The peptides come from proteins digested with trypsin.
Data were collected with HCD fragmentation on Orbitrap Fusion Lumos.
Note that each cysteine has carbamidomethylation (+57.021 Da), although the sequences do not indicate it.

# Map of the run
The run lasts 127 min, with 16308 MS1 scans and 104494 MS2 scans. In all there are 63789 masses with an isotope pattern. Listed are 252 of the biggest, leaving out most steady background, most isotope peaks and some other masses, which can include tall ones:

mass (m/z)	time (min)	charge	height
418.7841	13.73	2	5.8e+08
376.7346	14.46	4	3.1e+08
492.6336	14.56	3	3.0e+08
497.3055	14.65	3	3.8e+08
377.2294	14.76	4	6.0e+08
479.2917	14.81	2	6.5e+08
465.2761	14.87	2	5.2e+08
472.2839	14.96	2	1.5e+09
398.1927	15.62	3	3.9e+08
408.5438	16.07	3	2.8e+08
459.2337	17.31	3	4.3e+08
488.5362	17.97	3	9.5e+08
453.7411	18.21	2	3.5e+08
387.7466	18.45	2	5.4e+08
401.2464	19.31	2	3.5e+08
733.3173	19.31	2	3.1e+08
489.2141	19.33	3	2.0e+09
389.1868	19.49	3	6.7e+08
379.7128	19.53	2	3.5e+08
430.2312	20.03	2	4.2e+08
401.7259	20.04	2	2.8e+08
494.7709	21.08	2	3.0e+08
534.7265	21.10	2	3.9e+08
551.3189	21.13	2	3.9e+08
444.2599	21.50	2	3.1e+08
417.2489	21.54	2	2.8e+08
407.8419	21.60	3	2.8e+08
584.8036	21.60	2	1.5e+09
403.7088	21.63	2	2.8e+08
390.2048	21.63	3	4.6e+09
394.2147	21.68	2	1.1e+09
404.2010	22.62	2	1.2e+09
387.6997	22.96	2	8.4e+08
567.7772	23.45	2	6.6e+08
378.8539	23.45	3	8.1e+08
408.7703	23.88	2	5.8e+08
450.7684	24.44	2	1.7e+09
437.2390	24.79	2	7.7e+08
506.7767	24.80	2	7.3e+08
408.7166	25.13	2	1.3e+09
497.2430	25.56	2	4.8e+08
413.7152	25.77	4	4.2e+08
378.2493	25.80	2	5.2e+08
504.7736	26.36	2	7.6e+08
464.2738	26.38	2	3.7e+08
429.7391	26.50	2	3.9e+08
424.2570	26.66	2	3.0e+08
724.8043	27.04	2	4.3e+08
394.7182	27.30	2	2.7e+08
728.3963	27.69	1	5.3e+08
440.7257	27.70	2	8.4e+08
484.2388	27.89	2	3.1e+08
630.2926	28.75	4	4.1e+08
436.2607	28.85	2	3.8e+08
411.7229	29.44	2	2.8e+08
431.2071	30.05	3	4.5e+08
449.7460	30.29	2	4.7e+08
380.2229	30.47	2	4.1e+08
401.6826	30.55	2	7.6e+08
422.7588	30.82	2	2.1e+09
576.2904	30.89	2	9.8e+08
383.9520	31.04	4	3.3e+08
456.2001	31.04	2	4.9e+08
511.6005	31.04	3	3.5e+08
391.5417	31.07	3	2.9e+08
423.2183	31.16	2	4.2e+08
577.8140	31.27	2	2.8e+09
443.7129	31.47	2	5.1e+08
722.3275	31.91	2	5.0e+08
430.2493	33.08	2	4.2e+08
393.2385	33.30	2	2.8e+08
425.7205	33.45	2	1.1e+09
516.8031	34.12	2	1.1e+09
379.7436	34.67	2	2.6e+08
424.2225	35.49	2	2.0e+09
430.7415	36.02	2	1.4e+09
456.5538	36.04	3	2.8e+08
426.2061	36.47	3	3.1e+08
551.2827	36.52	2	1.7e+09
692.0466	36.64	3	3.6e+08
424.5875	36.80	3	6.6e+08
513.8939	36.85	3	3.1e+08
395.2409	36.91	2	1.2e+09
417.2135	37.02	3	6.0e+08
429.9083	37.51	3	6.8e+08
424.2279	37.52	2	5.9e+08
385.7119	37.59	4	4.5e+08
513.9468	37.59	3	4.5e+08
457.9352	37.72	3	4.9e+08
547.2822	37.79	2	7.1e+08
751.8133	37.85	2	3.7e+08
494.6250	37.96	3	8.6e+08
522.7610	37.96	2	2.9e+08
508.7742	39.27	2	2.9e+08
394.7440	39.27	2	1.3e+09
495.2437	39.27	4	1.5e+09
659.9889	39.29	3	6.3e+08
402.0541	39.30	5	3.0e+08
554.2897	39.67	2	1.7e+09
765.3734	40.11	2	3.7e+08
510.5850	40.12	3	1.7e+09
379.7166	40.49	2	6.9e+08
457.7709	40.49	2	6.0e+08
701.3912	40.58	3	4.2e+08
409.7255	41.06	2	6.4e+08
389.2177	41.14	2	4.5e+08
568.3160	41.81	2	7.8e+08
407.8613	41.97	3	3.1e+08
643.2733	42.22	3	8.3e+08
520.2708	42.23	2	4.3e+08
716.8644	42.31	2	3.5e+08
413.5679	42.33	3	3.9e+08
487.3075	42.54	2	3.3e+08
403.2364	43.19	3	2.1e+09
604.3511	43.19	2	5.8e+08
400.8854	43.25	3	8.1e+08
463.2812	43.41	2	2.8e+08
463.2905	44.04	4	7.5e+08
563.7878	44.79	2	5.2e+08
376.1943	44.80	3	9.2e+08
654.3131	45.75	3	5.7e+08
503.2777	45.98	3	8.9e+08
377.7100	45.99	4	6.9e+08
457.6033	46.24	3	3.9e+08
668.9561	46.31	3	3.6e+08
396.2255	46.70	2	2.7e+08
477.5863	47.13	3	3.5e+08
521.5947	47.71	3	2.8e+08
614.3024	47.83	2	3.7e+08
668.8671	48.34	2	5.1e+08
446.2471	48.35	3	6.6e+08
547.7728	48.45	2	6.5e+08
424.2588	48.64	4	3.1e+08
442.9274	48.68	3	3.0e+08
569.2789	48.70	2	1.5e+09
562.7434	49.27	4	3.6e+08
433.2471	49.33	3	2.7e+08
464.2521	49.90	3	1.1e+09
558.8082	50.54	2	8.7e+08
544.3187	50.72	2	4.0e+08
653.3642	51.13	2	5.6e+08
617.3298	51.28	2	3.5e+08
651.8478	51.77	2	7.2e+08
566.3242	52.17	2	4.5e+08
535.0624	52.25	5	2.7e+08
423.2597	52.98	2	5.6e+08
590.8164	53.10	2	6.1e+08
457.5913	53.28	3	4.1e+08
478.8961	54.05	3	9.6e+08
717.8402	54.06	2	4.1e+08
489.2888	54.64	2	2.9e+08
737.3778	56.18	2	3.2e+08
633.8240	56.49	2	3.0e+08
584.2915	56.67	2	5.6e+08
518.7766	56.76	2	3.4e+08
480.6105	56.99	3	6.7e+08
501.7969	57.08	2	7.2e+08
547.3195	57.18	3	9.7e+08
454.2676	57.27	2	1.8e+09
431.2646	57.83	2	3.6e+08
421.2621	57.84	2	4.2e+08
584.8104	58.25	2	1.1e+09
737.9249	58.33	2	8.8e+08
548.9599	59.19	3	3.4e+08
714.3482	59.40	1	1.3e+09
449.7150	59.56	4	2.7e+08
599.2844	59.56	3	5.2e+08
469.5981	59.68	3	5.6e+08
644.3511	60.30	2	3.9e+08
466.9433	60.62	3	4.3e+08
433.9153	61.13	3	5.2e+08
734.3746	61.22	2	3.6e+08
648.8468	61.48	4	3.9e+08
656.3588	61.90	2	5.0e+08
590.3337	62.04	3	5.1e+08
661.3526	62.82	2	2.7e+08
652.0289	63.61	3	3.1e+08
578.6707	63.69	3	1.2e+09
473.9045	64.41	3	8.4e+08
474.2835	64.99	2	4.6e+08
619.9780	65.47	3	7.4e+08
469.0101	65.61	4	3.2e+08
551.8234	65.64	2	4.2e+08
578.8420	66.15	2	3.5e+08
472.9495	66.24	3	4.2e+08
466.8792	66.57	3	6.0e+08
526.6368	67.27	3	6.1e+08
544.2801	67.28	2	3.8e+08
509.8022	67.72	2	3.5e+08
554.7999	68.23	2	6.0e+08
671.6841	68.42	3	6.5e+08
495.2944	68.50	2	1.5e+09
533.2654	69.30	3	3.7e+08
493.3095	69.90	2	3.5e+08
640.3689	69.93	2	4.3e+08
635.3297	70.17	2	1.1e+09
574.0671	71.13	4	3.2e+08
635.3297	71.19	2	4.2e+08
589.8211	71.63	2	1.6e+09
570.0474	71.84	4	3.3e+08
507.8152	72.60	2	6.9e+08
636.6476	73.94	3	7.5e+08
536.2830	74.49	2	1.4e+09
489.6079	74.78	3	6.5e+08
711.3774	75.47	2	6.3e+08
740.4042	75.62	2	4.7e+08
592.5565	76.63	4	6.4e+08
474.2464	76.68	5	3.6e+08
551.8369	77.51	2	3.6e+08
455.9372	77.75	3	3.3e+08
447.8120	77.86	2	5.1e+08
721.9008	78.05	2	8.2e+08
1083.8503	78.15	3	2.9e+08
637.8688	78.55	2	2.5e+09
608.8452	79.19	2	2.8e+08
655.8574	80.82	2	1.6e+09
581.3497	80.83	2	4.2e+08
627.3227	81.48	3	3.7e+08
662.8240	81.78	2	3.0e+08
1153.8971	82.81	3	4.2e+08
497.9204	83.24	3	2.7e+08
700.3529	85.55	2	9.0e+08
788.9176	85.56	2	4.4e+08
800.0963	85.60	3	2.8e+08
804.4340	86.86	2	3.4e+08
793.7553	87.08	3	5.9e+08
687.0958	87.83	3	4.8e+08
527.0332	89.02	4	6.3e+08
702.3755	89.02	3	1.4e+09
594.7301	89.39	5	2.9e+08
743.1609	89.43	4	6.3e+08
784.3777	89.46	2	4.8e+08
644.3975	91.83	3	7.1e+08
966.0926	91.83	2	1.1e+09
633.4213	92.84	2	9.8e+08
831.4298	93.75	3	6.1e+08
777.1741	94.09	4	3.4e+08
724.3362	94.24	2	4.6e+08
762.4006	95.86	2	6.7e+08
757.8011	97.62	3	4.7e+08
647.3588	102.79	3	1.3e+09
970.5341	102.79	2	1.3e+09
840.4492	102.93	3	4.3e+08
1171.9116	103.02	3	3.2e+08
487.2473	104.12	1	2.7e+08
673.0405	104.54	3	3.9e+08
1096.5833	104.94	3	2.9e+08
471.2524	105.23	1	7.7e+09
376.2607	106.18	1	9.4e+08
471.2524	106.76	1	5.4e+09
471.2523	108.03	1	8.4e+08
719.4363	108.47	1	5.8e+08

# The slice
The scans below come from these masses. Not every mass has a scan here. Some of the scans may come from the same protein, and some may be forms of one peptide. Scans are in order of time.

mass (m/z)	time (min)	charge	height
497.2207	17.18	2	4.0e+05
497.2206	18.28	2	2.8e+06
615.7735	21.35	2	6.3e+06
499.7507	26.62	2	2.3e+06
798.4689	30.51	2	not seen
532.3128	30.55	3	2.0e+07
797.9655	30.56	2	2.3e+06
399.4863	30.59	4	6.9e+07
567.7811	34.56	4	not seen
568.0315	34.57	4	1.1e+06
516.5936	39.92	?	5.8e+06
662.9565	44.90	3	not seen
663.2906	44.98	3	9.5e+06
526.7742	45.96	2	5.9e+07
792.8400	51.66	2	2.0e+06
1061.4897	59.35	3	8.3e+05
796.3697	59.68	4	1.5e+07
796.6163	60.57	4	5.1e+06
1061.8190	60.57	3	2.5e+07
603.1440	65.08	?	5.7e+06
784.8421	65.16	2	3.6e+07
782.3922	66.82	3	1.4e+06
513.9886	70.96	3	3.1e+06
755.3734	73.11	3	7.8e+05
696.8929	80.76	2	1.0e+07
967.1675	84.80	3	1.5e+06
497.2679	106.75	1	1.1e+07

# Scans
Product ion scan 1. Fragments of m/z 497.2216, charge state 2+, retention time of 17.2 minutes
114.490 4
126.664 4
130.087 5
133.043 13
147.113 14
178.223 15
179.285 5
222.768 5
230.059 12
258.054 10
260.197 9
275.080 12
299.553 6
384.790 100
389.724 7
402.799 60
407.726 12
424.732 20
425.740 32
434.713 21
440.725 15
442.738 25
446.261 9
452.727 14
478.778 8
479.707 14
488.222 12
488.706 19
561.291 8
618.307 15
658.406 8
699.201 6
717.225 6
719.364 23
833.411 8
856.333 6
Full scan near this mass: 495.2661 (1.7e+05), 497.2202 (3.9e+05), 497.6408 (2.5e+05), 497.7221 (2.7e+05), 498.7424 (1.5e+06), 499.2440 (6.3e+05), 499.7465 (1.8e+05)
Putative IDs: {"CNTGN[Deamidated]GEIK": "almost certain, 99%"}
What each peak is:
114.490 4 ?
126.664 4 ?
130.087 5 y1-NH3
133.043 13 a1
147.113 14 y1
178.223 15 ?
179.285 5 ?
222.768 5 ?
230.059 12 ?
258.054 10 b2-NH3
260.197 9 y2
275.080 12 b2
299.553 6 ?
384.790 100 ?
389.724 7 ?
402.799 60 ?
407.726 12 ?
424.732 20 ?
425.740 32 ?
434.713 21 ?
440.725 15 ?
442.738 25 ?
446.261 9 y4
452.727 14 ?
478.778 8 ?
479.707 14 ?
488.222 12 precursor-H2O++
488.706 19 precursor-NH3++
561.291 8 y5
618.307 15 y6
658.406 8 ?
699.201 6 ?
717.225 6 b7-NH3
719.364 23 y7
833.411 8 y8
856.333 6 ?

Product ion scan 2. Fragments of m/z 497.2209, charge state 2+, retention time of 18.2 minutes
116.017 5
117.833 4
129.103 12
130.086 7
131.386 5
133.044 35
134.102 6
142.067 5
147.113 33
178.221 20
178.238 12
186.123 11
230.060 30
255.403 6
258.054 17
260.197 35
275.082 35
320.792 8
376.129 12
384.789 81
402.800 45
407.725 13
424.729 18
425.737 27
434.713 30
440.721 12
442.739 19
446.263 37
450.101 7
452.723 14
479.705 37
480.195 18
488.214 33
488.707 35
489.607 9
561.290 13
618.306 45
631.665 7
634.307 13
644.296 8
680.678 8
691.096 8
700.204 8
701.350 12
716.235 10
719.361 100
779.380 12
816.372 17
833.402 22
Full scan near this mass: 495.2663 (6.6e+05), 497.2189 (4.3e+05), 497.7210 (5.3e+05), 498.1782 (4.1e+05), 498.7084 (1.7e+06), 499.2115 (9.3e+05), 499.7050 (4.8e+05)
Same precursor as scan 1. Shared peaks include that scan's b2, y1, y2, y4, y5, y6, y7 and y8.
Putative IDs: {"CNTGN[Deamidated]GEIK": "almost certain, 99%"}
What each peak is:
116.017 5 ?
117.833 4 ?
129.103 12 y1-H2O
130.086 7 y1-NH3
131.386 5 ?
133.044 35 a1
134.102 6 ?
142.067 5 ?
147.113 33 y1
178.221 20 ?
178.238 12 ?
186.123 11 ?
230.060 30 ?
255.403 6 ?
258.054 17 b2-NH3
260.197 35 y2
275.082 35 b2
320.792 8 ?
376.129 12 b3
384.789 81 ?
402.800 45 ?
407.725 13 ?
424.729 18 ?
425.737 27 ?
434.713 30 ?
440.721 12 ?
442.739 19 ?
446.263 37 y4
450.101 7 ?
452.723 14 ?
479.705 37 ?
480.195 18 ?
488.214 33 precursor-H2O++
488.707 35 precursor-NH3++
489.607 9 ?
561.290 13 y5
618.306 45 y6
631.665 7 ?
634.307 13 ?
644.296 8 ?
680.678 8 ?
691.096 8 ?
700.204 8 ?
701.350 12 y7-H2O
716.235 10 b7-H2O
719.361 100 y7
779.380 12 ?
816.372 17 y8-NH3
833.402 22 y8

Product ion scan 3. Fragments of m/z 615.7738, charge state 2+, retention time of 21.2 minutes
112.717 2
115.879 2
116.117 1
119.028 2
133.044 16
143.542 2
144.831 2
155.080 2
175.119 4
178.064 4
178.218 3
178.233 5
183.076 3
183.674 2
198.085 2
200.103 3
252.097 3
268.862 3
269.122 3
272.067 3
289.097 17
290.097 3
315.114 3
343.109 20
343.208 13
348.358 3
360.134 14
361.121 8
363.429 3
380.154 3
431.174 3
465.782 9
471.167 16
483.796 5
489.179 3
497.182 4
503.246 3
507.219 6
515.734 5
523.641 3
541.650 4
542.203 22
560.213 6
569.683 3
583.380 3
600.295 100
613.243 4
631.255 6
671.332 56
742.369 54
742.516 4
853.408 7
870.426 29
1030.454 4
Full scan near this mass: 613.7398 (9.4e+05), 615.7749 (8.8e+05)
Putative IDs: {"EACQAAPCPAR": "almost certain, 99%"}
What each peak is:
112.717 2 ?
115.879 2 ?
116.117 1 ?
119.028 2 ?
133.044 16 immonium C(cam)
143.542 2 ?
144.831 2 ?
155.080 2 ?
175.119 4 y1
178.064 4 ?
178.218 3 ?
178.233 5 ?
183.076 3 b2-H2O
183.674 2 ?
198.085 2 ?
200.103 3 int QA
252.097 3 ?
268.862 3 ?
269.122 3 ?
272.067 3 ?
289.097 17 int CQ
290.097 3 ?
315.114 3 ?
343.109 20 b3-H2O
343.208 13 y3
348.358 3 ?
360.134 14 int ACQ
361.121 8 b3
363.429 3 ?
380.154 3 ?
431.174 3 int ACQA
465.782 9 ?
471.167 16 b4-H2O
483.796 5 ?
489.179 3 b4
497.182 4 ?
503.246 3 y4
507.219 6 y9-NH3++
515.734 5 y9++
523.641 3 ?
541.650 4 ?
542.203 22 b5-H2O
560.213 6 b5
569.683 3 ?
583.380 3 ?
600.295 100 y5
613.243 4 b6-H2O
631.255 6 b6
671.332 56 y6
742.369 54 y7
742.516 4 ?
853.408 7 y8-NH3
870.426 29 y8
1030.454 4 y9

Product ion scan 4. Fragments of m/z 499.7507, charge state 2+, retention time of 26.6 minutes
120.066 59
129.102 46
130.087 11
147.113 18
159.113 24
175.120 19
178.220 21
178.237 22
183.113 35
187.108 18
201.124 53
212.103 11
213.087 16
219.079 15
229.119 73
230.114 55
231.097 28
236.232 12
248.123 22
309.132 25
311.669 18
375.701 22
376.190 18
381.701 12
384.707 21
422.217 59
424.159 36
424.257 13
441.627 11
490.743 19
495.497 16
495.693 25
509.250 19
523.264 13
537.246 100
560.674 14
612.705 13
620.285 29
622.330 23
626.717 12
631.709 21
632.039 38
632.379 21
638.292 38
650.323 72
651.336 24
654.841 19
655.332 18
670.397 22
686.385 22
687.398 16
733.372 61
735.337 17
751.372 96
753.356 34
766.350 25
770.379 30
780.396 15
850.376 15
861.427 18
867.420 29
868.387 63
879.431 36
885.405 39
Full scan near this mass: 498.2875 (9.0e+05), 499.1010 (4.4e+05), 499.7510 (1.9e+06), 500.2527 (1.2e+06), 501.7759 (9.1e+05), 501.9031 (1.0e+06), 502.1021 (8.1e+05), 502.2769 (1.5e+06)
Putative IDs: {"LDGNHITQT": "almost certain, 99%"}
What each peak is:
120.066 59 y1
129.102 46 ?
130.087 11 ?
147.113 18 ?
159.113 24 ?
175.120 19 ?
178.220 21 ?
178.237 22 ?
183.113 35 ?
187.108 18 ?
201.124 53 a2
212.103 11 ?
213.087 16 ?
219.079 15 ?
229.119 73 b2
230.114 55 y2-H2O
231.097 28 y2-NH3
236.232 12 ?
248.123 22 y2
309.132 25 int GNH
311.669 18 ?
375.701 22 ?
376.190 18 b7++
381.701 12 ?
384.707 21 ?
422.217 59 int GNHI
424.159 36 int DGNH
424.257 13 ?
441.627 11 ?
490.743 19 precursor-H2O++
495.497 16 ?
495.693 25 ?
509.250 19 a5
523.264 13 ?
537.246 100 b5
560.674 14 ?
612.705 13 ?
620.285 29 ?
622.330 23 a6
626.717 12 ?
631.709 21 ?
632.039 38 ?
632.379 21 ?
638.292 38 ?
650.323 72 b6
651.336 24 ?
654.841 19 ?
655.332 18 ?
670.397 22 ?
686.385 22 ?
687.398 16 ?
733.372 61 b7-H2O
735.337 17 ?
751.372 96 b7
753.356 34 y7-NH3
766.350 25 ?
770.379 30 y7
780.396 15 ?
850.376 15 ?
861.427 18 b8-H2O
867.420 29 ?
868.387 63 y8-NH3
879.431 36 b8
885.405 39 y8

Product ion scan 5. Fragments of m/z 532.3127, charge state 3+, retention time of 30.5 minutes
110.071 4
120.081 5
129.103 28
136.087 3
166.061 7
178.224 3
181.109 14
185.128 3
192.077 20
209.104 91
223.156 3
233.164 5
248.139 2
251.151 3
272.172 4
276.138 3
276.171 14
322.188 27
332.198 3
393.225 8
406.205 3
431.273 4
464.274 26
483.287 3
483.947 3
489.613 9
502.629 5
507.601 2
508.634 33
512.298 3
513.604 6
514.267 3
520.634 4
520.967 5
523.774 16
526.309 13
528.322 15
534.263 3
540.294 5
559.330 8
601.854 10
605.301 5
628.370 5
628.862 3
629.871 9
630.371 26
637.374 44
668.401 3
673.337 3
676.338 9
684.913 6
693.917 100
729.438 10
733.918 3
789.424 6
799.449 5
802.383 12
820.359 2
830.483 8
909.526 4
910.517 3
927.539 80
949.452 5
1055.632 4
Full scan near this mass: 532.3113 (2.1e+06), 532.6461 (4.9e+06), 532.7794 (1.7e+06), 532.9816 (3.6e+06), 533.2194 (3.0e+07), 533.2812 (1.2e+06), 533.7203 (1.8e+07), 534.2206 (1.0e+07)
Putative IDs: {"AHIAFKPTVAQQRK": "almost certain, 99%"}
What each peak is:
110.071 4 immonium H
120.081 5 immonium F
129.103 28 y1-H2O
136.087 3 ?
166.061 7 ?
178.224 3 ?
181.109 14 a2
185.128 3 int IA
192.077 20 ?
209.104 91 b2
223.156 3 int HI-CO
233.164 5 ?
248.139 2 ?
251.151 3 int HI
272.172 4 ?
276.138 3 ?
276.171 14 int FK
322.188 27 b3
332.198 3 int IAF
393.225 8 b4
406.205 3 ?
431.273 4 y3
464.274 26 y8++
483.287 3 b9++
483.947 3 ?
489.613 9 ?
502.629 5 ?
507.601 2 ?
508.634 33 y13+++
512.298 3 a5
513.604 6 ?
514.267 3 ?
520.634 4 ?
520.967 5 ?
523.774 16 ?
526.309 13 precursor-H2O+++
528.322 15 y9++
534.263 3 ?
540.294 5 b5
559.330 8 y4
601.854 10 y10++
605.301 5 ?
628.370 5 y11-H2O++
628.862 3 y11-NH3++
629.871 9 ?
630.371 26 y5
637.374 44 y11++
668.401 3 ?
673.337 3 ?
676.338 9 ?
684.913 6 y12-H2O++
693.917 100 y12++
729.438 10 y6
733.918 3 ?
789.424 6 ?
799.449 5 ?
802.383 12 ?
820.359 2 ?
830.483 8 y7
909.526 4 y8-H2O
910.517 3 y8-NH3
927.539 80 y8
949.452 5 ?
1055.632 4 y9
Probable co-eluting peptide: QFIAAQGSSR (2+, m/z 532.78): y4 406.205, y5 534.263, y6 605.301, y7 676.338, y8 789.424

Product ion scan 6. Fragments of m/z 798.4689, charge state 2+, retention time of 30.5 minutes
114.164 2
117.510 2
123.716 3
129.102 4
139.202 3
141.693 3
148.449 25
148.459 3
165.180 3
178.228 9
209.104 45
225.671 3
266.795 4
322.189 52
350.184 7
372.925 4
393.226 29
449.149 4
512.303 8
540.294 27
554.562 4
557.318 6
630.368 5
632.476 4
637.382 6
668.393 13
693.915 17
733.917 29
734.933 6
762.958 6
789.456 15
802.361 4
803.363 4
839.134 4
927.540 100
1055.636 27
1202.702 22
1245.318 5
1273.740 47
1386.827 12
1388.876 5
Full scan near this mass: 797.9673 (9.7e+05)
Putative IDs: {"AHIAFKPTVAQQRK as its M+1 isotope": "highly likely, 90%"}
What each peak is:
114.164 2 ?
117.510 2 ?
123.716 3 ?
129.102 4 y1-H2O
139.202 3 ?
141.693 3 ?
148.449 25 ?
148.459 3 ?
165.180 3 ?
178.228 9 ?
209.104 45 b2
225.671 3 ?
266.795 4 ?
322.189 52 b3
350.184 7 ?
372.925 4 ?
393.226 29 b4
449.149 4 ?
512.303 8 a5
540.294 27 b5
554.562 4 ?
557.318 6 ?
630.368 5 y5
632.476 4 ?
637.382 6 ?
668.393 13 b6
693.915 17 y12++
733.917 29 ?
734.933 6 ?
762.958 6 ?
789.456 15 precursor-NH3++
802.361 4 ?
803.363 4 ?
839.134 4 ?
927.540 100 y8
1055.636 27 y9
1202.702 22 y10
1245.318 5 ?
1273.740 47 y11
1386.827 12 y12
1388.876 5 ?

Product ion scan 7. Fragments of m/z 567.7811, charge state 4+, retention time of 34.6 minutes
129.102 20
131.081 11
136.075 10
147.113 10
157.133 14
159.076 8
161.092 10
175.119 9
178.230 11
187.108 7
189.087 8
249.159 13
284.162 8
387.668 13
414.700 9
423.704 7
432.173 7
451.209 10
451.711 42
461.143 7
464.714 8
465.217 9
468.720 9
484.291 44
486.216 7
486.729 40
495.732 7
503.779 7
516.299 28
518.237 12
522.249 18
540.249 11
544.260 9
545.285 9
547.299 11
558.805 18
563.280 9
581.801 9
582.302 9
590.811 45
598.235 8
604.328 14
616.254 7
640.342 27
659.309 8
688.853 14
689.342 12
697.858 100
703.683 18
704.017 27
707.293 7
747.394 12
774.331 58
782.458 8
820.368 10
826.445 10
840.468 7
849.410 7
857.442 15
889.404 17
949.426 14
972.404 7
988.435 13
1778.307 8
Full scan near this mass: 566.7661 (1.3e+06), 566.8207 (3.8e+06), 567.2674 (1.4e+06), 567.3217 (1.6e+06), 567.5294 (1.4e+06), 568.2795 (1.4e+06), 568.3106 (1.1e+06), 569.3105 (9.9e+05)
Putative IDs: {"GTDKEQDVDVSSHSHTINGLK as its M+1 isotope": "almost certain, 99%"}
What each peak is:
129.102 20 y1-H2O
131.081 11 a2
136.075 10 ?
147.113 10 y1
157.133 14 ?
159.076 8 b2
161.092 10 ?
175.119 9 ?
178.230 11 ?
187.108 7 int VS
189.087 8 ?
249.159 13 ?
284.162 8 ?
387.668 13 b7++
414.700 9 ?
423.704 7 ?
432.173 7 ?
451.209 10 ?
451.711 42 ?
461.143 7 ?
464.714 8 ?
465.217 9 ?
468.720 9 ?
484.291 44 ?
486.216 7 ?
486.729 40 ?
495.732 7 ?
503.779 7 y9++
516.299 28 ?
518.237 12 ?
522.249 18 ?
540.249 11 ?
544.260 9 b10++
545.285 9 ?
547.299 11 y10++
558.805 18 ?
563.280 9 precursor-NH3++++
581.801 9 y11-H2O++
582.302 9 y11-NH3++
590.811 45 y11++
598.235 8 ?
604.328 14 ?
616.254 7 ?
640.342 27 y12++
659.309 8 b6
688.853 14 y13-H2O++
689.342 12 y13-NH3++
697.858 100 y13++
703.683 18 y19+++
704.017 27 y19+++ 13C
707.293 7 ?
747.394 12 y14++
774.331 58 b7
782.458 8 y7
820.368 10 ?
826.445 10 ?
840.468 7 ?
849.410 7 ?
857.442 15 ?
889.404 17 ?
949.426 14 ?
972.404 7 ?
988.435 13 b9
1778.307 8 ?

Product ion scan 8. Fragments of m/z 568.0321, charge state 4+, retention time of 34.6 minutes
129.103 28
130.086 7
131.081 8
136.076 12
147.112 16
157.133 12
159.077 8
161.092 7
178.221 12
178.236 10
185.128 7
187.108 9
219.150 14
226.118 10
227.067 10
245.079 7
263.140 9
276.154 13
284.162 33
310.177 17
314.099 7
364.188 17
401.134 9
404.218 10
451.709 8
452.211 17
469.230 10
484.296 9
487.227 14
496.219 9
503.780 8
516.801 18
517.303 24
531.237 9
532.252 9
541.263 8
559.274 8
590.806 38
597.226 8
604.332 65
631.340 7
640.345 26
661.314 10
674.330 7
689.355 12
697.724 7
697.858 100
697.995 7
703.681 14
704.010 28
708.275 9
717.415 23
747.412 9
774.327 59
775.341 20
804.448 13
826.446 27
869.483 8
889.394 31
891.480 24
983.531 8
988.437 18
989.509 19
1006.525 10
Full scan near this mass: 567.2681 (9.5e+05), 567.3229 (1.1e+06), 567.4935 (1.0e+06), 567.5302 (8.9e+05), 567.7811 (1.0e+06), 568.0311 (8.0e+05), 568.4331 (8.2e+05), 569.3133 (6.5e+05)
Putative IDs: {"GTDKEQDVDVSSHSHTINGLK as its M+2 isotope": "highly likely, 90%"}
What each peak is:
129.103 28 y1-H2O
130.086 7 y1-NH3
131.081 8 a2
136.076 12 ?
147.112 16 y1
157.133 12 ?
159.077 8 b2
161.092 7 ?
178.221 12 ?
178.236 10 ?
185.128 7 ?
187.108 9 ?
219.150 14 ?
226.118 10 ?
227.067 10 ?
245.079 7 ?
263.140 9 ?
276.154 13 ?
284.162 33 ?
310.177 17 ?
314.099 7 ?
364.188 17 ?
401.134 9 ?
404.218 10 ?
451.709 8 ?
452.211 17 ?
469.230 10 ?
484.296 9 ?
487.227 14 ?
496.219 9 ?
503.780 8 y9++
516.801 18 ?
517.303 24 ?
531.237 9 b5
532.252 9 ?
541.263 8 ?
559.274 8 ?
590.806 38 y11++
597.226 8 ?
604.332 65 ?
631.340 7 y12-H2O++
640.345 26 y12++
661.314 10 ?
674.330 7 ?
689.355 12 y13-NH3++
697.724 7 ?
697.858 100 y13++
697.995 7 ?
703.681 14 y19+++
704.010 28 y19+++ 13C
708.275 9 ?
717.415 23 ?
747.412 9 ?
774.327 59 b7
775.341 20 ?
804.448 13 ?
826.446 27 ?
869.483 8 y8
889.394 31 ?
891.480 24 ?
983.531 8 ?
988.437 18 b9
989.509 19 y9-NH3
1006.525 10 y9

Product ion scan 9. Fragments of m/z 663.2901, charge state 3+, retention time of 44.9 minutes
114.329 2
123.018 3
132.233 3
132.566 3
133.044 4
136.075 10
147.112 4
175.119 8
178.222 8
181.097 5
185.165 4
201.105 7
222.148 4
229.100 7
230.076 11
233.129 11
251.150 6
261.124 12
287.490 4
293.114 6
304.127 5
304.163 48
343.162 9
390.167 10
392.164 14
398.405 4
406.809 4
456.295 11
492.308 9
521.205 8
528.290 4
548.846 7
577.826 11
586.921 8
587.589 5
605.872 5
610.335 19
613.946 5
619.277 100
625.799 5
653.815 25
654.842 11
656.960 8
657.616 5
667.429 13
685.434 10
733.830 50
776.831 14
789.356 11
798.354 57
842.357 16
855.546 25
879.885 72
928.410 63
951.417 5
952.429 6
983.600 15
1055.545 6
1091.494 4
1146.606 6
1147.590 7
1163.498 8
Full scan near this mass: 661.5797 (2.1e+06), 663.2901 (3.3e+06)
Putative IDs: {"MPYECGSSLGVCARDER as its M+1 isotope": "highly likely, 90%"}
What each peak is:
114.329 2 ?
123.018 3 ?
132.233 3 ?
132.566 3 ?
133.044 4 immonium C(cam)
136.075 10 immonium Y
147.112 4 ?
175.119 8 y1
178.222 8 ?
181.097 5 ?
185.165 4 ?
201.105 7 a2
222.148 4 ?
229.100 7 b2
230.076 11 ?
233.129 11 int PY-CO
251.150 6 ?
261.124 12 int PY
287.490 4 ?
293.114 6 int YE
304.127 5 ?
304.163 48 y2
343.162 9 ?
390.167 10 int PYE
392.164 14 b3
398.405 4 ?
406.809 4 ?
456.295 11 ?
492.308 9 ?
521.205 8 b4
528.290 4 ?
548.846 7 ?
577.826 11 ?
586.921 8 y15+++
587.589 5 ?
605.872 5 ?
610.335 19 ?
613.946 5 ?
619.277 100 y16+++
625.799 5 ?
653.815 25 y12++
654.842 11 ?
656.960 8 precursor-H2O+++
657.616 5 ?
667.429 13 ?
685.434 10 ?
733.830 50 y13++
776.831 14 ?
789.356 11 y14-H2O++
798.354 57 y14++
842.357 16 b15++
855.546 25 ?
879.885 72 y15++
928.410 63 y16++
951.417 5 ?
952.429 6 ?
983.600 15 ?
1055.545 6 ?
1091.494 4 ?
1146.606 6 ?
1147.590 7 ?
1163.498 8 b11-H2O

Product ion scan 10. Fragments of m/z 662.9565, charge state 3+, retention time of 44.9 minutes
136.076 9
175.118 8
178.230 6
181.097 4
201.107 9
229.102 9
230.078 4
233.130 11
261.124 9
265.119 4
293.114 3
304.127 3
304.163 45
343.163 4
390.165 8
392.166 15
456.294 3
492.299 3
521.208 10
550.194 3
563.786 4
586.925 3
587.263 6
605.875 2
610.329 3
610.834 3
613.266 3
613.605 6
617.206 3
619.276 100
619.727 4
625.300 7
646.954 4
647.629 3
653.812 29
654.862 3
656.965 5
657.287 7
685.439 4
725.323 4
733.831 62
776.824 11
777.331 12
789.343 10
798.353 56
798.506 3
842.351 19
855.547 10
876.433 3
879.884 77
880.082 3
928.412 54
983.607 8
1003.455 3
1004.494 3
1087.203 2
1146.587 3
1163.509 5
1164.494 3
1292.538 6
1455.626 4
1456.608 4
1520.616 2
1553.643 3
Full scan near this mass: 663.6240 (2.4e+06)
Putative IDs: {"MPYECGSSLGVCARDER": "almost certain, 99%"}
What each peak is:
136.076 9 immonium Y
175.118 8 y1
178.230 6 ?
181.097 4 ?
201.107 9 a2
229.102 9 b2
230.078 4 ?
233.130 11 int PY-CO
261.124 9 int PY
265.119 4 int YE-CO
293.114 3 int YE
304.127 3 ?
304.163 45 y2
343.163 4 ?
390.165 8 int PYE
392.166 15 b3
456.294 3 ?
492.299 3 ?
521.208 10 b4
550.194 3 ?
563.786 4 ?
586.925 3 y15+++
587.263 6 y15+++ 13C
605.875 2 ?
610.329 3 ?
610.834 3 ?
613.266 3 ?
613.605 6 ?
617.206 3 ?
619.276 100 y16+++
619.727 4 ?
625.300 7 y11++
646.954 4 ?
647.629 3 ?
653.812 29 y12++
654.862 3 ?
656.965 5 ?
657.287 7 precursor-NH3+++
685.439 4 ?
725.323 4 y13-NH3++
733.831 62 y13++
776.824 11 ?
777.331 12 ?
789.343 10 ?
798.353 56 y14++
798.506 3 ?
842.351 19 b15++
855.547 10 ?
876.433 3 ?
879.884 77 y15++
880.082 3 ?
928.412 54 y16++
983.607 8 ?
1003.455 3 ?
1004.494 3 ?
1087.203 2 ?
1146.587 3 ?
1163.509 5 ?
1164.494 3 ?
1292.538 6 ?
1455.626 4 ?
1456.608 4 ?
1520.616 2 ?
1553.643 3 ?

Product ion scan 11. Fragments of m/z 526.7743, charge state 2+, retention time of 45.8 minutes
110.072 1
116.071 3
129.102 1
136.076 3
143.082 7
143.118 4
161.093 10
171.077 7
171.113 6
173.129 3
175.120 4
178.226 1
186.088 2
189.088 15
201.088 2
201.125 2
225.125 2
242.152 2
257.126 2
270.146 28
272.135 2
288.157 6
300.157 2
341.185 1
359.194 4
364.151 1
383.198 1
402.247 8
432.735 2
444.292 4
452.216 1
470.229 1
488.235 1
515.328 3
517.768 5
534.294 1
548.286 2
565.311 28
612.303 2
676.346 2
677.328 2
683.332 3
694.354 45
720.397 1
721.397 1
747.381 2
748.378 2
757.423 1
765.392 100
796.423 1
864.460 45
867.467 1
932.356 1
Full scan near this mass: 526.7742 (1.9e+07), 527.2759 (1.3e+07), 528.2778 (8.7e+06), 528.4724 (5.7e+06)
Putative IDs: {"STVAEYLNR": "almost certain, 99%"}
What each peak is:
110.072 1 ?
116.071 3 ?
129.102 1 ?
136.076 3 immonium Y
143.082 7 ?
143.118 4 int VA-CO
161.093 10 a2
171.077 7 b2-H2O
171.113 6 int VA
173.129 3 int TV-CO
175.120 4 y1
178.226 1 ?
186.088 2 ?
189.088 15 b2
201.088 2 int AE
201.125 2 int TV
225.125 2 ?
242.152 2 ?
257.126 2 ?
270.146 28 b3-H2O
272.135 2 y2-NH3
288.157 6 b3
300.157 2 int VAE
341.185 1 b4-H2O
359.194 4 b4
364.151 1 int AEY
383.198 1 y6++
402.247 8 y3
432.735 2 y7++
444.292 4 ?
452.216 1 ?
470.229 1 b5-H2O
488.235 1 b5
515.328 3 ?
517.768 5 precursor-H2O++
534.294 1 ?
548.286 2 y4-NH3
565.311 28 y4
612.303 2 ?
676.346 2 y5-H2O
677.328 2 y5-NH3
683.332 3 ?
694.354 45 y5
720.397 1 ?
721.397 1 ?
747.381 2 y6-H2O
748.378 2 ?
757.423 1 ?
765.392 100 y6
796.423 1 ?
864.460 45 y7
867.467 1 ?
932.356 1 ?

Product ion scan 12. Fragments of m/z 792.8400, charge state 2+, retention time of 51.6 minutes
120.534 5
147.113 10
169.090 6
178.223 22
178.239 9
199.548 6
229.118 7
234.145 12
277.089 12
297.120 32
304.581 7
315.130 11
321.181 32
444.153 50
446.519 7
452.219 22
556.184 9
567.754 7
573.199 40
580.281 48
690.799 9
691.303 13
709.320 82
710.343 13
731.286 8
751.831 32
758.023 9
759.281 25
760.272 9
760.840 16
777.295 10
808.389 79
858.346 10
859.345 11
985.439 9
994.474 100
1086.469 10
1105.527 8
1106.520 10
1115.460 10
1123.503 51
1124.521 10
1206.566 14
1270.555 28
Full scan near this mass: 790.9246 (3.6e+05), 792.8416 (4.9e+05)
Putative IDs: {"EGQM[Oxidation]EWVEGAMSSK": "almost certain, 99%"}
What each peak is:
120.534 5 ?
147.113 10 y1
169.090 6 ?
178.223 22 ?
178.239 9 ?
199.548 6 ?
229.118 7 int VE
234.145 12 y2
277.089 12 ?
297.120 32 b3-H2O
304.581 7 ?
315.130 11 b3
321.181 32 y3
444.153 50 b4-H2O
446.519 7 ?
452.219 22 y4
556.184 9 ?
567.754 7 ?
573.199 40 b5-H2O
580.281 48 y6
690.799 9 y12-H2O++
691.303 13 y7-H2O
709.320 82 y7
710.343 13 ?
731.286 8 ?
751.831 32 ?
758.023 9 ?
759.281 25 b6-H2O
760.272 9 b6-NH3
760.840 16 precursor-CH4SO++
777.295 10 b6
808.389 79 y8
858.346 10 b7-H2O
859.345 11 b7-NH3
985.439 9 ?
994.474 100 y9
1086.469 10 ?
1105.527 8 ?
1106.520 10 ?
1115.460 10 b10-H2O
1123.503 51 y10
1124.521 10 ?
1206.566 14 ?
1270.555 28 y11

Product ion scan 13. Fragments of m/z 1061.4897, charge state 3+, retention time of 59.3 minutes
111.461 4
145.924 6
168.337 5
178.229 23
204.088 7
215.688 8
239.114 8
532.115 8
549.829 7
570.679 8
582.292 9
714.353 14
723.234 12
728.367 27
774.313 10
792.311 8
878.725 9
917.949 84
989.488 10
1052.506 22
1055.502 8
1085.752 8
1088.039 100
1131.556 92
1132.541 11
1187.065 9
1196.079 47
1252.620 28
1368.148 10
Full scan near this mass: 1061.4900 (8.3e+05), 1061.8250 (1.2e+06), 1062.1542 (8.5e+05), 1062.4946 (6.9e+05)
Putative IDs: {"SEGSSCALESPGSVPVGICHGSLGEPQGNQGK": "about even, 60%", "another sequence or form": "about even, 40%"}
What each peak is:
111.461 4 ?
145.924 6 ?
168.337 5 ?
178.229 23 ?
204.088 7 ?
215.688 8 ?
239.114 8 ?
532.115 8 ?
549.829 7 ?
570.679 8 ?
582.292 9 ?
714.353 14 ?
723.234 12 ?
728.367 27 y7
774.313 10 b8-H2O
792.311 8 b8
878.725 9 ?
917.949 84 y18++
989.488 10 ?
1052.506 22 ?
1055.502 8 precursor-H2O+++
1085.752 8 ?
1088.039 100 y22++
1131.556 92 y23++
1132.541 11 ?
1187.065 9 y24-H2O++
1196.079 47 y24++
1252.620 28 y25++
1368.148 10 y27++

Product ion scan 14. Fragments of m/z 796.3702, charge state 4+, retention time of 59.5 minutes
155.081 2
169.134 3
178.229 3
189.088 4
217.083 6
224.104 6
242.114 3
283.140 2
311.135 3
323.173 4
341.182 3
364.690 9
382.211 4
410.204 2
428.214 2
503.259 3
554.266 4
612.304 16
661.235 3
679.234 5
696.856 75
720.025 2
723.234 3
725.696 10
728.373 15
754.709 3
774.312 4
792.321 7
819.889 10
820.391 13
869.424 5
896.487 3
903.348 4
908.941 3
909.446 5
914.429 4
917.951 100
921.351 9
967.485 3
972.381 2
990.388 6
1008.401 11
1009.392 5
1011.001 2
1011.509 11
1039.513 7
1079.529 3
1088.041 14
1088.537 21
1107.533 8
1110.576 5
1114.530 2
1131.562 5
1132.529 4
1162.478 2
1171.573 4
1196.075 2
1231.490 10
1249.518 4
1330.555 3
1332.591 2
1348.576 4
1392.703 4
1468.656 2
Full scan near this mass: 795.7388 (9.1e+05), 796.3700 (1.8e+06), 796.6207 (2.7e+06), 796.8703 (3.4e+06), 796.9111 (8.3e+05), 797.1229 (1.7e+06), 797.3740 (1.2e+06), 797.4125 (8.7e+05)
Putative IDs: {"SEGSSCALESPGSVPVGICHGSLGEPQGNQGK": "almost certain, 99%"}
What each peak is:
155.081 2 int PG
169.134 3 ?
178.229 3 ?
189.088 4 a2
217.083 6 b2
224.104 6 int SPG-H2O
242.114 3 int SPG
283.140 2 int PQG
311.135 3 ?
323.173 4 ?
341.182 3 int PGSV
364.690 9 y7++
382.211 4 ?
410.204 2 ?
428.214 2 ?
503.259 3 y5
554.266 4 ?
612.304 16 y18+++
661.235 3 ?
679.234 5 b7
696.856 75 ?
720.025 2 ?
723.234 3 ?
725.696 10 y22+++
728.373 15 y7
754.709 3 y23+++
774.312 4 b8-H2O
792.321 7 b8
819.889 10 y16++
820.391 13 y16++ 13C
869.424 5 y17++
896.487 3 ?
903.348 4 b9-H2O
908.941 3 y18-H2O++
909.446 5 y18-NH3++
914.429 4 y9
917.951 100 y18++
921.351 9 ?
967.485 3 y19++
972.381 2 ?
990.388 6 b10-H2O
1008.401 11 b10
1009.392 5 ?
1011.001 2 y20++
1011.509 11 ?
1039.513 7 y21++
1079.529 3 y22-NH3++
1088.041 14 y22++
1088.537 21 y22++ 13C
1107.533 8 ?
1110.576 5 ?
1114.530 2 ?
1131.562 5 y23++
1132.529 4 ?
1162.478 2 b12
1171.573 4 y12
1196.075 2 y24++
1231.490 10 b13-H2O
1249.518 4 ?
1330.555 3 b14-H2O
1332.591 2 ?
1348.576 4 b14
1392.703 4 ?
1468.656 2 y14

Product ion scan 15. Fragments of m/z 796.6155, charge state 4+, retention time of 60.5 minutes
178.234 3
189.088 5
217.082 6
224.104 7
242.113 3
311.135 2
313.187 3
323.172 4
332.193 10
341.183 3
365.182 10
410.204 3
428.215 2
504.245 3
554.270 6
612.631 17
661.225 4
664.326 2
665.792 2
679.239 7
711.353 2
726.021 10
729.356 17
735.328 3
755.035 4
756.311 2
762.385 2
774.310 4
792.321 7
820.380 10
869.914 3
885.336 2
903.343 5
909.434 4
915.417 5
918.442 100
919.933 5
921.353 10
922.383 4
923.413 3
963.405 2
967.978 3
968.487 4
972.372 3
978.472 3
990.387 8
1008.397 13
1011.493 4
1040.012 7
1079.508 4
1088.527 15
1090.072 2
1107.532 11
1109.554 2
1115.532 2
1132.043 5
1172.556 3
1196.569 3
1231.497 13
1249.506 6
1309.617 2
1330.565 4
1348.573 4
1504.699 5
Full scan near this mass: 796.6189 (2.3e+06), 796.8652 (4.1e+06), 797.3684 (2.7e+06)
Compared with scan 14, this peptide measures about 0.98 Da heavier. Shared peaks include scan 14's b2, b7, b8, b10 and b14. Moved by the same mass, divided by the ion's charge: scan 14's y5 to 504.245, y7 to 729.356, y7++ to 365.182, y9 to 915.417, y12 to 1172.556.
Putative IDs: {"SEGSSCALESPGSVPVGICHGSLGEPQGN[Deamidated]QGK": "highly likely, 95%"}
What each peak is:
178.234 3 ?
189.088 5 a2
217.082 6 b2
224.104 7 int SPG-H2O
242.113 3 int SPG
311.135 2 ?
313.187 3 ?
323.172 4 ?
332.193 10 y3
341.183 3 int PGSV
365.182 10 y7++
410.204 3 ?
428.215 2 ?
504.245 3 y5
554.270 6 ?
612.631 17 y18+++
661.225 4 b7-H2O
664.326 2 int PVGICH
665.792 2 ?
679.239 7 b7
711.353 2 ?
726.021 10 y22+++
729.356 17 y7
735.328 3 y14++
755.035 4 y23+++
756.311 2 ?
762.385 2 ?
774.310 4 b8-H2O
792.321 7 b8
820.380 10 y16++
869.914 3 y17++
885.336 2 ?
903.343 5 ?
909.434 4 y18-H2O++
915.417 5 y9
918.442 100 y18++
919.933 5 ?
921.353 10 ?
922.383 4 ?
923.413 3 ?
963.405 2 ?
967.978 3 y19++
968.487 4 y19++ 13C
972.372 3 ?
978.472 3 ?
990.387 8 b10-H2O
1008.397 13 b10
1011.493 4 y20++
1040.012 7 y21++
1079.508 4 ?
1088.527 15 y22++
1090.072 2 ?
1107.532 11 ?
1109.554 2 ?
1115.532 2 y11
1132.043 5 y23++
1172.556 3 y12
1196.569 3 y24++
1231.497 13 b13-H2O
1249.506 6 b13
1309.617 2 y13
1330.565 4 b14-H2O
1348.573 4 b14
1504.699 5 ?

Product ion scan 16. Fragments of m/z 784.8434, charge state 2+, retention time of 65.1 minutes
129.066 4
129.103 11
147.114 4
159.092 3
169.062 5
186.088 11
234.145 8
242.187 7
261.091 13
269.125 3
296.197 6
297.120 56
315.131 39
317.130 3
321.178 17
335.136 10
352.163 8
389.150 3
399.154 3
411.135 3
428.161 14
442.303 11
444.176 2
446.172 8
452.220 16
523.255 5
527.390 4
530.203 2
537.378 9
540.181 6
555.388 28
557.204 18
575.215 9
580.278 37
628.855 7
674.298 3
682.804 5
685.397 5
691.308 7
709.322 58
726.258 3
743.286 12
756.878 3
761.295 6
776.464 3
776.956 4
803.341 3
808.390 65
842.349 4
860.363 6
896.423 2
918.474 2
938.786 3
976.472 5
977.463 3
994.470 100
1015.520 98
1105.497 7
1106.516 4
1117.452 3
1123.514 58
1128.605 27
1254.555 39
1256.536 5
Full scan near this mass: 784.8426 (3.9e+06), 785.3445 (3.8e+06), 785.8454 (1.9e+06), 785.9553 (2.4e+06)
Relative to scan 12, the neutral mass is about 15.99 Da lighter. Shared peaks include that scan's y2, y3, y4, y6, y7, y8, y9 and y10. Moved by the same mass: scan 12's b6 to 761.295, y11 to 1254.555.
Putative IDs: {"EGQMEWVEGAMSSK": "almost certain, 99%"}
What each peak is:
129.066 4 int GA
129.103 11 y1-H2O
147.114 4 y1
159.092 3 immonium W
169.062 5 b2-H2O
186.088 11 int GQ
234.145 8 y2
242.187 7 ?
261.091 13 int ME
269.125 3 ?
296.197 6 ?
297.120 56 b3-H2O
315.131 39 b3
317.130 3 int GQM
321.178 17 y3
335.136 10 ?
352.163 8 ?
389.150 3 int QME
399.154 3 ?
411.135 3 ?
428.161 14 b4-H2O
442.303 11 ?
444.176 2 ?
446.172 8 b4
452.220 16 y4
523.255 5 y5
527.390 4 ?
530.203 2 ?
537.378 9 ?
540.181 6 ?
555.388 28 ?
557.204 18 b5-H2O
575.215 9 b5
580.278 37 y6
628.855 7 ?
674.298 3 ?
682.804 5 y12-H2O++
685.397 5 ?
691.308 7 y7-H2O
709.322 58 y7
726.258 3 ?
743.286 12 b6-H2O
756.878 3 ?
761.295 6 b6
776.464 3 ?
776.956 4 ?
803.341 3 ?
808.390 65 y8
842.349 4 b7-H2O
860.363 6 b7
896.423 2 ?
918.474 2 ?
938.786 3 ?
976.472 5 ?
977.463 3 ?
994.470 100 y9
1015.520 98 ?
1105.497 7 y10-H2O
1106.516 4 ?
1117.452 3 ?
1123.514 58 y10
1128.605 27 ?
1254.555 39 y11
1256.536 5 ?
Probable co-eluting peptide: LSLKLPSNVVEGSAR (2+, m/z 785.46): b4 442.303, b5 555.388, y9 918.474, y10 1015.520, y11 1128.605

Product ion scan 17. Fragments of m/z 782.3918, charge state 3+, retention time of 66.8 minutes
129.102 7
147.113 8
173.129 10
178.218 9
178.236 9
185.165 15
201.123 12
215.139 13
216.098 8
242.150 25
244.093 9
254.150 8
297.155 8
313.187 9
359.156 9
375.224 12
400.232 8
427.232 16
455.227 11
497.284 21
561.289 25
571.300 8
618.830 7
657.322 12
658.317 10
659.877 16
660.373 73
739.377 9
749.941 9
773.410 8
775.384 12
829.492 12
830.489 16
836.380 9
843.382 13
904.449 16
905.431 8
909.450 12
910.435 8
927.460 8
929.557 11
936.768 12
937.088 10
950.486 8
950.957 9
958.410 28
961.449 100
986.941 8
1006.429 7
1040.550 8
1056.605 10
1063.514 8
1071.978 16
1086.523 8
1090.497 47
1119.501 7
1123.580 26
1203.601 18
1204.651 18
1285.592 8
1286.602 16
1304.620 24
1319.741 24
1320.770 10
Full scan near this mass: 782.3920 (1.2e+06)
Putative IDs: {"IQANPSQSTLTLEGEDVGELDK as its M+1 isotope": "almost certain, 99%"}
What each peak is:
129.102 7 y1-H2O
147.113 8 y1
173.129 10 ?
178.218 9 ?
178.236 9 ?
185.165 15 ?
201.123 12 ?
215.139 13 ?
216.098 8 ?
242.150 25 b2
244.093 9 ?
254.150 8 ?
297.155 8 ?
313.187 9 b3
359.156 9 ?
375.224 12 y3
400.232 8 ?
427.232 16 b4
455.227 11 ?
497.284 21 ?
561.289 25 y5
571.300 8 ?
618.830 7 ?
657.322 12 ?
658.317 10 ?
659.877 16 ?
660.373 73 ?
739.377 9 b7
749.941 9 ?
773.410 8 ?
775.384 12 y7
829.492 12 ?
830.489 16 ?
836.380 9 ?
843.382 13 ?
904.449 16 ?
905.431 8 ?
909.450 12 b9-H2O
910.435 8 b9-NH3
927.460 8 b9
929.557 11 ?
936.768 12 ?
937.088 10 ?
950.486 8 ?
950.957 9 y18-NH3++
958.410 28 ?
961.449 100 y9
986.941 8 ?
1006.429 7 ?
1040.550 8 b10
1056.605 10 ?
1063.514 8 ?
1071.978 16 ?
1086.523 8 ?
1090.497 47 y10
1119.501 7 ?
1123.580 26 b11-H2O
1203.601 18 ?
1204.651 18 ?
1285.592 8 ?
1286.602 16 y12-H2O
1304.620 24 y12
1319.741 24 ?
1320.770 10 ?

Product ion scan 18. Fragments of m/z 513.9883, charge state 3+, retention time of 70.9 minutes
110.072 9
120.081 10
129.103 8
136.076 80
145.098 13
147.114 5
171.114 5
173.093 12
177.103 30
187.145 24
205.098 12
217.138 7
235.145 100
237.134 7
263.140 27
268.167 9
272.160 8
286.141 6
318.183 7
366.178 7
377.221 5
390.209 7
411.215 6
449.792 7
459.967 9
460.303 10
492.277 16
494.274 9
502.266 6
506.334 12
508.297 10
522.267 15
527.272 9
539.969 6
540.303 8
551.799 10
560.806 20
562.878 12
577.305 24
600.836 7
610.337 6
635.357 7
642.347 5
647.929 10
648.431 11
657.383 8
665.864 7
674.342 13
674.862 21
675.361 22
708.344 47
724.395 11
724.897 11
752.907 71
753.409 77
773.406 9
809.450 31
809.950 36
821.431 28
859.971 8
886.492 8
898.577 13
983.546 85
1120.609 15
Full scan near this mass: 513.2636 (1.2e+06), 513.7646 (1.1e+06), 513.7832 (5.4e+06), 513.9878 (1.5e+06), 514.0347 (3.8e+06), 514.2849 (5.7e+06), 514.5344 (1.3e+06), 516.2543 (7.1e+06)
Putative IDs: {"GSTGLIIGTALKPALK": "highly likely, 90%"}
What each peak is:
110.072 9 ?
120.081 10 ?
129.103 8 y1-H2O
136.076 80 ?
145.098 13 ?
147.114 5 y1
171.114 5 ?
173.093 12 ?
177.103 30 ?
187.145 24 ?
205.098 12 ?
217.138 7 ?
235.145 100 ?
237.134 7 ?
263.140 27 ?
268.167 9 ?
272.160 8 ?
286.141 6 ?
318.183 7 ?
366.178 7 ?
377.221 5 ?
390.209 7 ?
411.215 6 ?
449.792 7 y9++
459.967 9 ?
460.303 10 ?
492.277 16 ?
494.274 9 ?
502.266 6 ?
506.334 12 y10++
508.297 10 ?
522.267 15 ?
527.272 9 ?
539.969 6 ?
540.303 8 ?
551.799 10 ?
560.806 20 ?
562.878 12 y11++
577.305 24 ?
600.836 7 ?
610.337 6 ?
635.357 7 ?
642.347 5 ?
647.929 10 y13++
648.431 11 y13++ 13C
657.383 8 ?
665.864 7 ?
674.342 13 ?
674.862 21 ?
675.361 22 ?
708.344 47 ?
724.395 11 ?
724.897 11 ?
752.907 71 ?
753.409 77 ?
773.406 9 ?
809.450 31 ?
809.950 36 ?
821.431 28 ?
859.971 8 ?
886.492 8 ?
898.577 13 y9
983.546 85 ?
1120.609 15 ?
Probable co-eluting peptide: YVATLGVEVHPLVFHTNR (4+, m/z 513.78): b2 263.140, y3 390.209, y4 527.272, y5 674.342, y6 773.406, y7 886.492, y8 983.546, y9 1120.609

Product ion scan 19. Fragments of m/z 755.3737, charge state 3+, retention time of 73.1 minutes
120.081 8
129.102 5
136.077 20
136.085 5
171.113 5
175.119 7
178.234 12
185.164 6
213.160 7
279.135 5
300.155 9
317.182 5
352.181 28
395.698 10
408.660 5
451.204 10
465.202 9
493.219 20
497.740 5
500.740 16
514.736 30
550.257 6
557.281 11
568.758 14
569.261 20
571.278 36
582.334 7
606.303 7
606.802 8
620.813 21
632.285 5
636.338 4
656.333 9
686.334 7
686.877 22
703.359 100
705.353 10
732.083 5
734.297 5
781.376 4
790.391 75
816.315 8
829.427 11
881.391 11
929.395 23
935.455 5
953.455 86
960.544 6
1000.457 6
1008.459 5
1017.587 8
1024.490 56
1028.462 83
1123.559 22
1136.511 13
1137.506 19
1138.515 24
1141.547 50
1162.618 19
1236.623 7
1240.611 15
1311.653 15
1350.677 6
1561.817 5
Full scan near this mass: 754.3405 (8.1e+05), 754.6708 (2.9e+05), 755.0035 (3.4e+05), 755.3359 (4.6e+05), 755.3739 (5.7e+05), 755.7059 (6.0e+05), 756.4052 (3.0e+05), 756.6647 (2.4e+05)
Putative IDs: {"FCQQHDIVIVAYSPLGTCR": "almost certain, 99%"}
What each peak is:
120.081 8 immonium F
129.102 5 ?
136.077 20 immonium Y
136.085 5 ?
171.113 5 int VA
175.119 7 y1
178.234 12 ?
185.164 6 int IV-CO
213.160 7 int IV
279.135 5 ?
300.155 9 ?
317.182 5 ?
352.181 28 y6++
395.698 10 y7++
408.660 5 b6++
451.204 10 ?
465.202 9 b7++
493.219 20 y4
497.740 5 ?
500.740 16 ?
514.736 30 b8++
550.257 6 ?
557.281 11 ?
568.758 14 ?
569.261 20 ?
571.278 36 b9++
582.334 7 ?
606.303 7 y5
606.802 8 ?
620.813 21 b10++
632.285 5 ?
636.338 4 ?
656.333 9 b11++
686.334 7 y6-NH3
686.877 22 ?
703.359 100 y6
705.353 10 ?
732.083 5 ?
734.297 5 ?
781.376 4 b13++
790.391 75 y7
816.315 8 b6
829.427 11 ?
881.391 11 ?
929.395 23 b7
935.455 5 ?
953.455 86 y8
960.544 6 ?
1000.457 6 ?
1008.459 5 ?
1017.587 8 ?
1024.490 56 y9
1028.462 83 b8
1123.559 22 y10
1136.511 13 ?
1137.506 19 ?
1138.515 24 ?
1141.547 50 b9
1162.618 19 ?
1236.623 7 ?
1240.611 15 b10
1311.653 15 b11
1350.677 6 ?
1561.817 5 ?

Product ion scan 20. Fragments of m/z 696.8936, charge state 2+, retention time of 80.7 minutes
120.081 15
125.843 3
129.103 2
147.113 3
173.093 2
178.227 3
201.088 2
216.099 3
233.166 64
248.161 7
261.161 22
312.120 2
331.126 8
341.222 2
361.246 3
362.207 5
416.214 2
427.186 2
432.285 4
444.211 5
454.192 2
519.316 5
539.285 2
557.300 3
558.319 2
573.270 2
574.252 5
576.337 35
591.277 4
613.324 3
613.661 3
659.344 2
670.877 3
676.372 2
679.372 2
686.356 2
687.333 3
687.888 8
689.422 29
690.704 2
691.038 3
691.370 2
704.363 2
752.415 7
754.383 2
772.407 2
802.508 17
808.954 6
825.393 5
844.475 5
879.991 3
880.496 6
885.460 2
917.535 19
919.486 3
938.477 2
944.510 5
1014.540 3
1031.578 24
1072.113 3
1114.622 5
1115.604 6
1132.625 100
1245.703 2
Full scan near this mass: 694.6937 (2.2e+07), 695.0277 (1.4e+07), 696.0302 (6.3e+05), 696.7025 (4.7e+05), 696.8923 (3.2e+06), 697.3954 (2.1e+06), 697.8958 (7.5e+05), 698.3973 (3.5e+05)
Putative IDs: {"FITNDLLGSALTK": "almost certain, 99%"}
What each peak is:
120.081 15 immonium F
125.843 3 ?
129.103 2 y1-H2O
147.113 3 y1
173.093 2 ?
178.227 3 ?
201.088 2 ?
216.099 3 int TN
233.166 64 a2
248.161 7 y2
261.161 22 b2
312.120 2 ?
331.126 8 int TND
341.222 2 ?
361.246 3 y3
362.207 5 b3
416.214 2 ?
427.186 2 ?
432.285 4 y4
444.211 5 int ITND
454.192 2 ?
519.316 5 y5
539.285 2 ?
557.300 3 ?
558.319 2 ?
573.270 2 b5-H2O
574.252 5 b5-NH3
576.337 35 y6
591.277 4 b5
613.324 3 ?
613.661 3 ?
659.344 2 ?
670.877 3 ?
676.372 2 a6
679.372 2 ?
686.356 2 b6-H2O
687.333 3 b6-NH3
687.888 8 precursor-H2O++
689.422 29 y7
690.704 2 ?
691.038 3 ?
691.370 2 ?
704.363 2 b6
752.415 7 ?
754.383 2 ?
772.407 2 ?
802.508 17 y8
808.954 6 ?
825.393 5 ?
844.475 5 ?
879.991 3 ?
880.496 6 ?
885.460 2 ?
917.535 19 y9
919.486 3 ?
938.477 2 ?
944.510 5 ?
1014.540 3 ?
1031.578 24 y10
1072.113 3 ?
1114.622 5 y11-H2O
1115.604 6 y11-NH3
1132.625 100 y11
1245.703 2 y12

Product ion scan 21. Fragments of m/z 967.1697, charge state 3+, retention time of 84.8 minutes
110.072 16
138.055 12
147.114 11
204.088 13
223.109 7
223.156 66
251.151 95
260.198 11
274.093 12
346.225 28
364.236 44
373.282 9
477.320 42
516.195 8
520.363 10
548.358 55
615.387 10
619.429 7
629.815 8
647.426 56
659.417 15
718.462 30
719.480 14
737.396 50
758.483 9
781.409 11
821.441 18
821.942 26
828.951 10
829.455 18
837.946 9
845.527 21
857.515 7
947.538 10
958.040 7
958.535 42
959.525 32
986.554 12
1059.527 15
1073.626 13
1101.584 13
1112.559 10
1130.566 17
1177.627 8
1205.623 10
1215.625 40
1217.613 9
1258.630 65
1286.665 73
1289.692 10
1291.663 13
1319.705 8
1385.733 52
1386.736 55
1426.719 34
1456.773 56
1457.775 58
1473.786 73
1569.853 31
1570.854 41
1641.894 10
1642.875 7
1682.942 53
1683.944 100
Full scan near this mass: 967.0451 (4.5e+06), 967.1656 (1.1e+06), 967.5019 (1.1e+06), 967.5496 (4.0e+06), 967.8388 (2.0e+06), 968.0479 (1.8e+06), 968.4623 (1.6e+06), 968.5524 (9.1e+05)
Putative IDs: {"SYCLLAHLTAQPAPSSEDLSVATQIVK": "highly likely, 90%"}
What each peak is:
110.072 16 immonium H
138.055 12 ?
147.114 11 y1
204.088 13 ?
223.109 7 a2
223.156 66 ?
251.151 95 ?
260.198 11 ?
274.093 12 ?
346.225 28 ?
364.236 44 ?
373.282 9 ?
477.320 42 ?
516.195 8 int PSSED
520.363 10 ?
548.358 55 ?
615.387 10 ?
619.429 7 ?
629.815 8 b11++
647.426 56 ?
659.417 15 y6
718.462 30 ?
719.480 14 ?
737.396 50 y14++
758.483 9 y7
781.409 11 ?
821.441 18 y16++
821.942 26 y16++ 13C
828.951 10 ?
829.455 18 ?
837.946 9 ?
845.527 21 ?
857.515 7 ?
947.538 10 ?
958.040 7 ?
958.535 42 ?
959.525 32 ?
986.554 12 ?
1059.527 15 b9
1073.626 13 y10
1101.584 13 ?
1112.559 10 b10-H2O
1130.566 17 b10
1177.627 8 ?
1205.623 10 ?
1215.625 40 ?
1217.613 9 ?
1258.630 65 b11
1286.665 73 ?
1289.692 10 y12
1291.663 13 ?
1319.705 8 ?
1385.733 52 ?
1386.736 55 ?
1426.719 34 b13
1456.773 56 y14-NH3
1457.775 58 y14-NH3 13C
1473.786 73 y14
1569.853 31 ?
1570.854 41 ?
1641.894 10 y16
1642.875 7 ?
1682.942 53 ?
1683.944 100 ?

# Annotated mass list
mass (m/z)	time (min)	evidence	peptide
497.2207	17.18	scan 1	CNTGN[Deamidated]GEIK
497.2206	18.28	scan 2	CNTGN[Deamidated]GEIK
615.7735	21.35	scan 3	EACQAAPCPAR
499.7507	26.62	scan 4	LDGNHITQT
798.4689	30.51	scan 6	AHIAFKPTVAQQRK as its M+1 isotope
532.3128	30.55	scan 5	AHIAFKPTVAQQRK
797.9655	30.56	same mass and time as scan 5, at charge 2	AHIAFKPTVAQQRK
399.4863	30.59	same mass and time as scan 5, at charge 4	AHIAFKPTVAQQRK
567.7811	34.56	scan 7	GTDKEQDVDVSSHSHTINGLK as its M+1 isotope
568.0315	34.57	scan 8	GTDKEQDVDVSSHSHTINGLK as its M+2 isotope
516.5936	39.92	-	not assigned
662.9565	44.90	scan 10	MPYECGSSLGVCARDER
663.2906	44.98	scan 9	MPYECGSSLGVCARDER as its M+1 isotope
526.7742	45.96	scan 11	STVAEYLNR
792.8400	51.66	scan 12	EGQM[Oxidation]EWVEGAMSSK
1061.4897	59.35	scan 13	SEGSSCALESPGSVPVGICHGSLGEPQGNQGK (uncertain)
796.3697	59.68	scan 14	SEGSSCALESPGSVPVGICHGSLGEPQGNQGK
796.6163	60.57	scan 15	SEGSSCALESPGSVPVGICHGSLGEPQGN[Deamidated]QGK
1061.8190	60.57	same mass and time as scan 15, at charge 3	SEGSSCALESPGSVPVGICHGSLGEPQGN[Deamidated]QGK
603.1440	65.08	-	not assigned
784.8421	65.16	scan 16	EGQMEWVEGAMSSK
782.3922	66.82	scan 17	IQANPSQSTLTLEGEDVGELDK as its M+1 isotope
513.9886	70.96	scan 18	GSTGLIIGTALKPALK
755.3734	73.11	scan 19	FCQQHDIVIVAYSPLGTCR
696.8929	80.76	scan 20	FITNDLLGSALTK
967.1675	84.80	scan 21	SYCLLAHLTAQPAPSSEDLSVATQIVK
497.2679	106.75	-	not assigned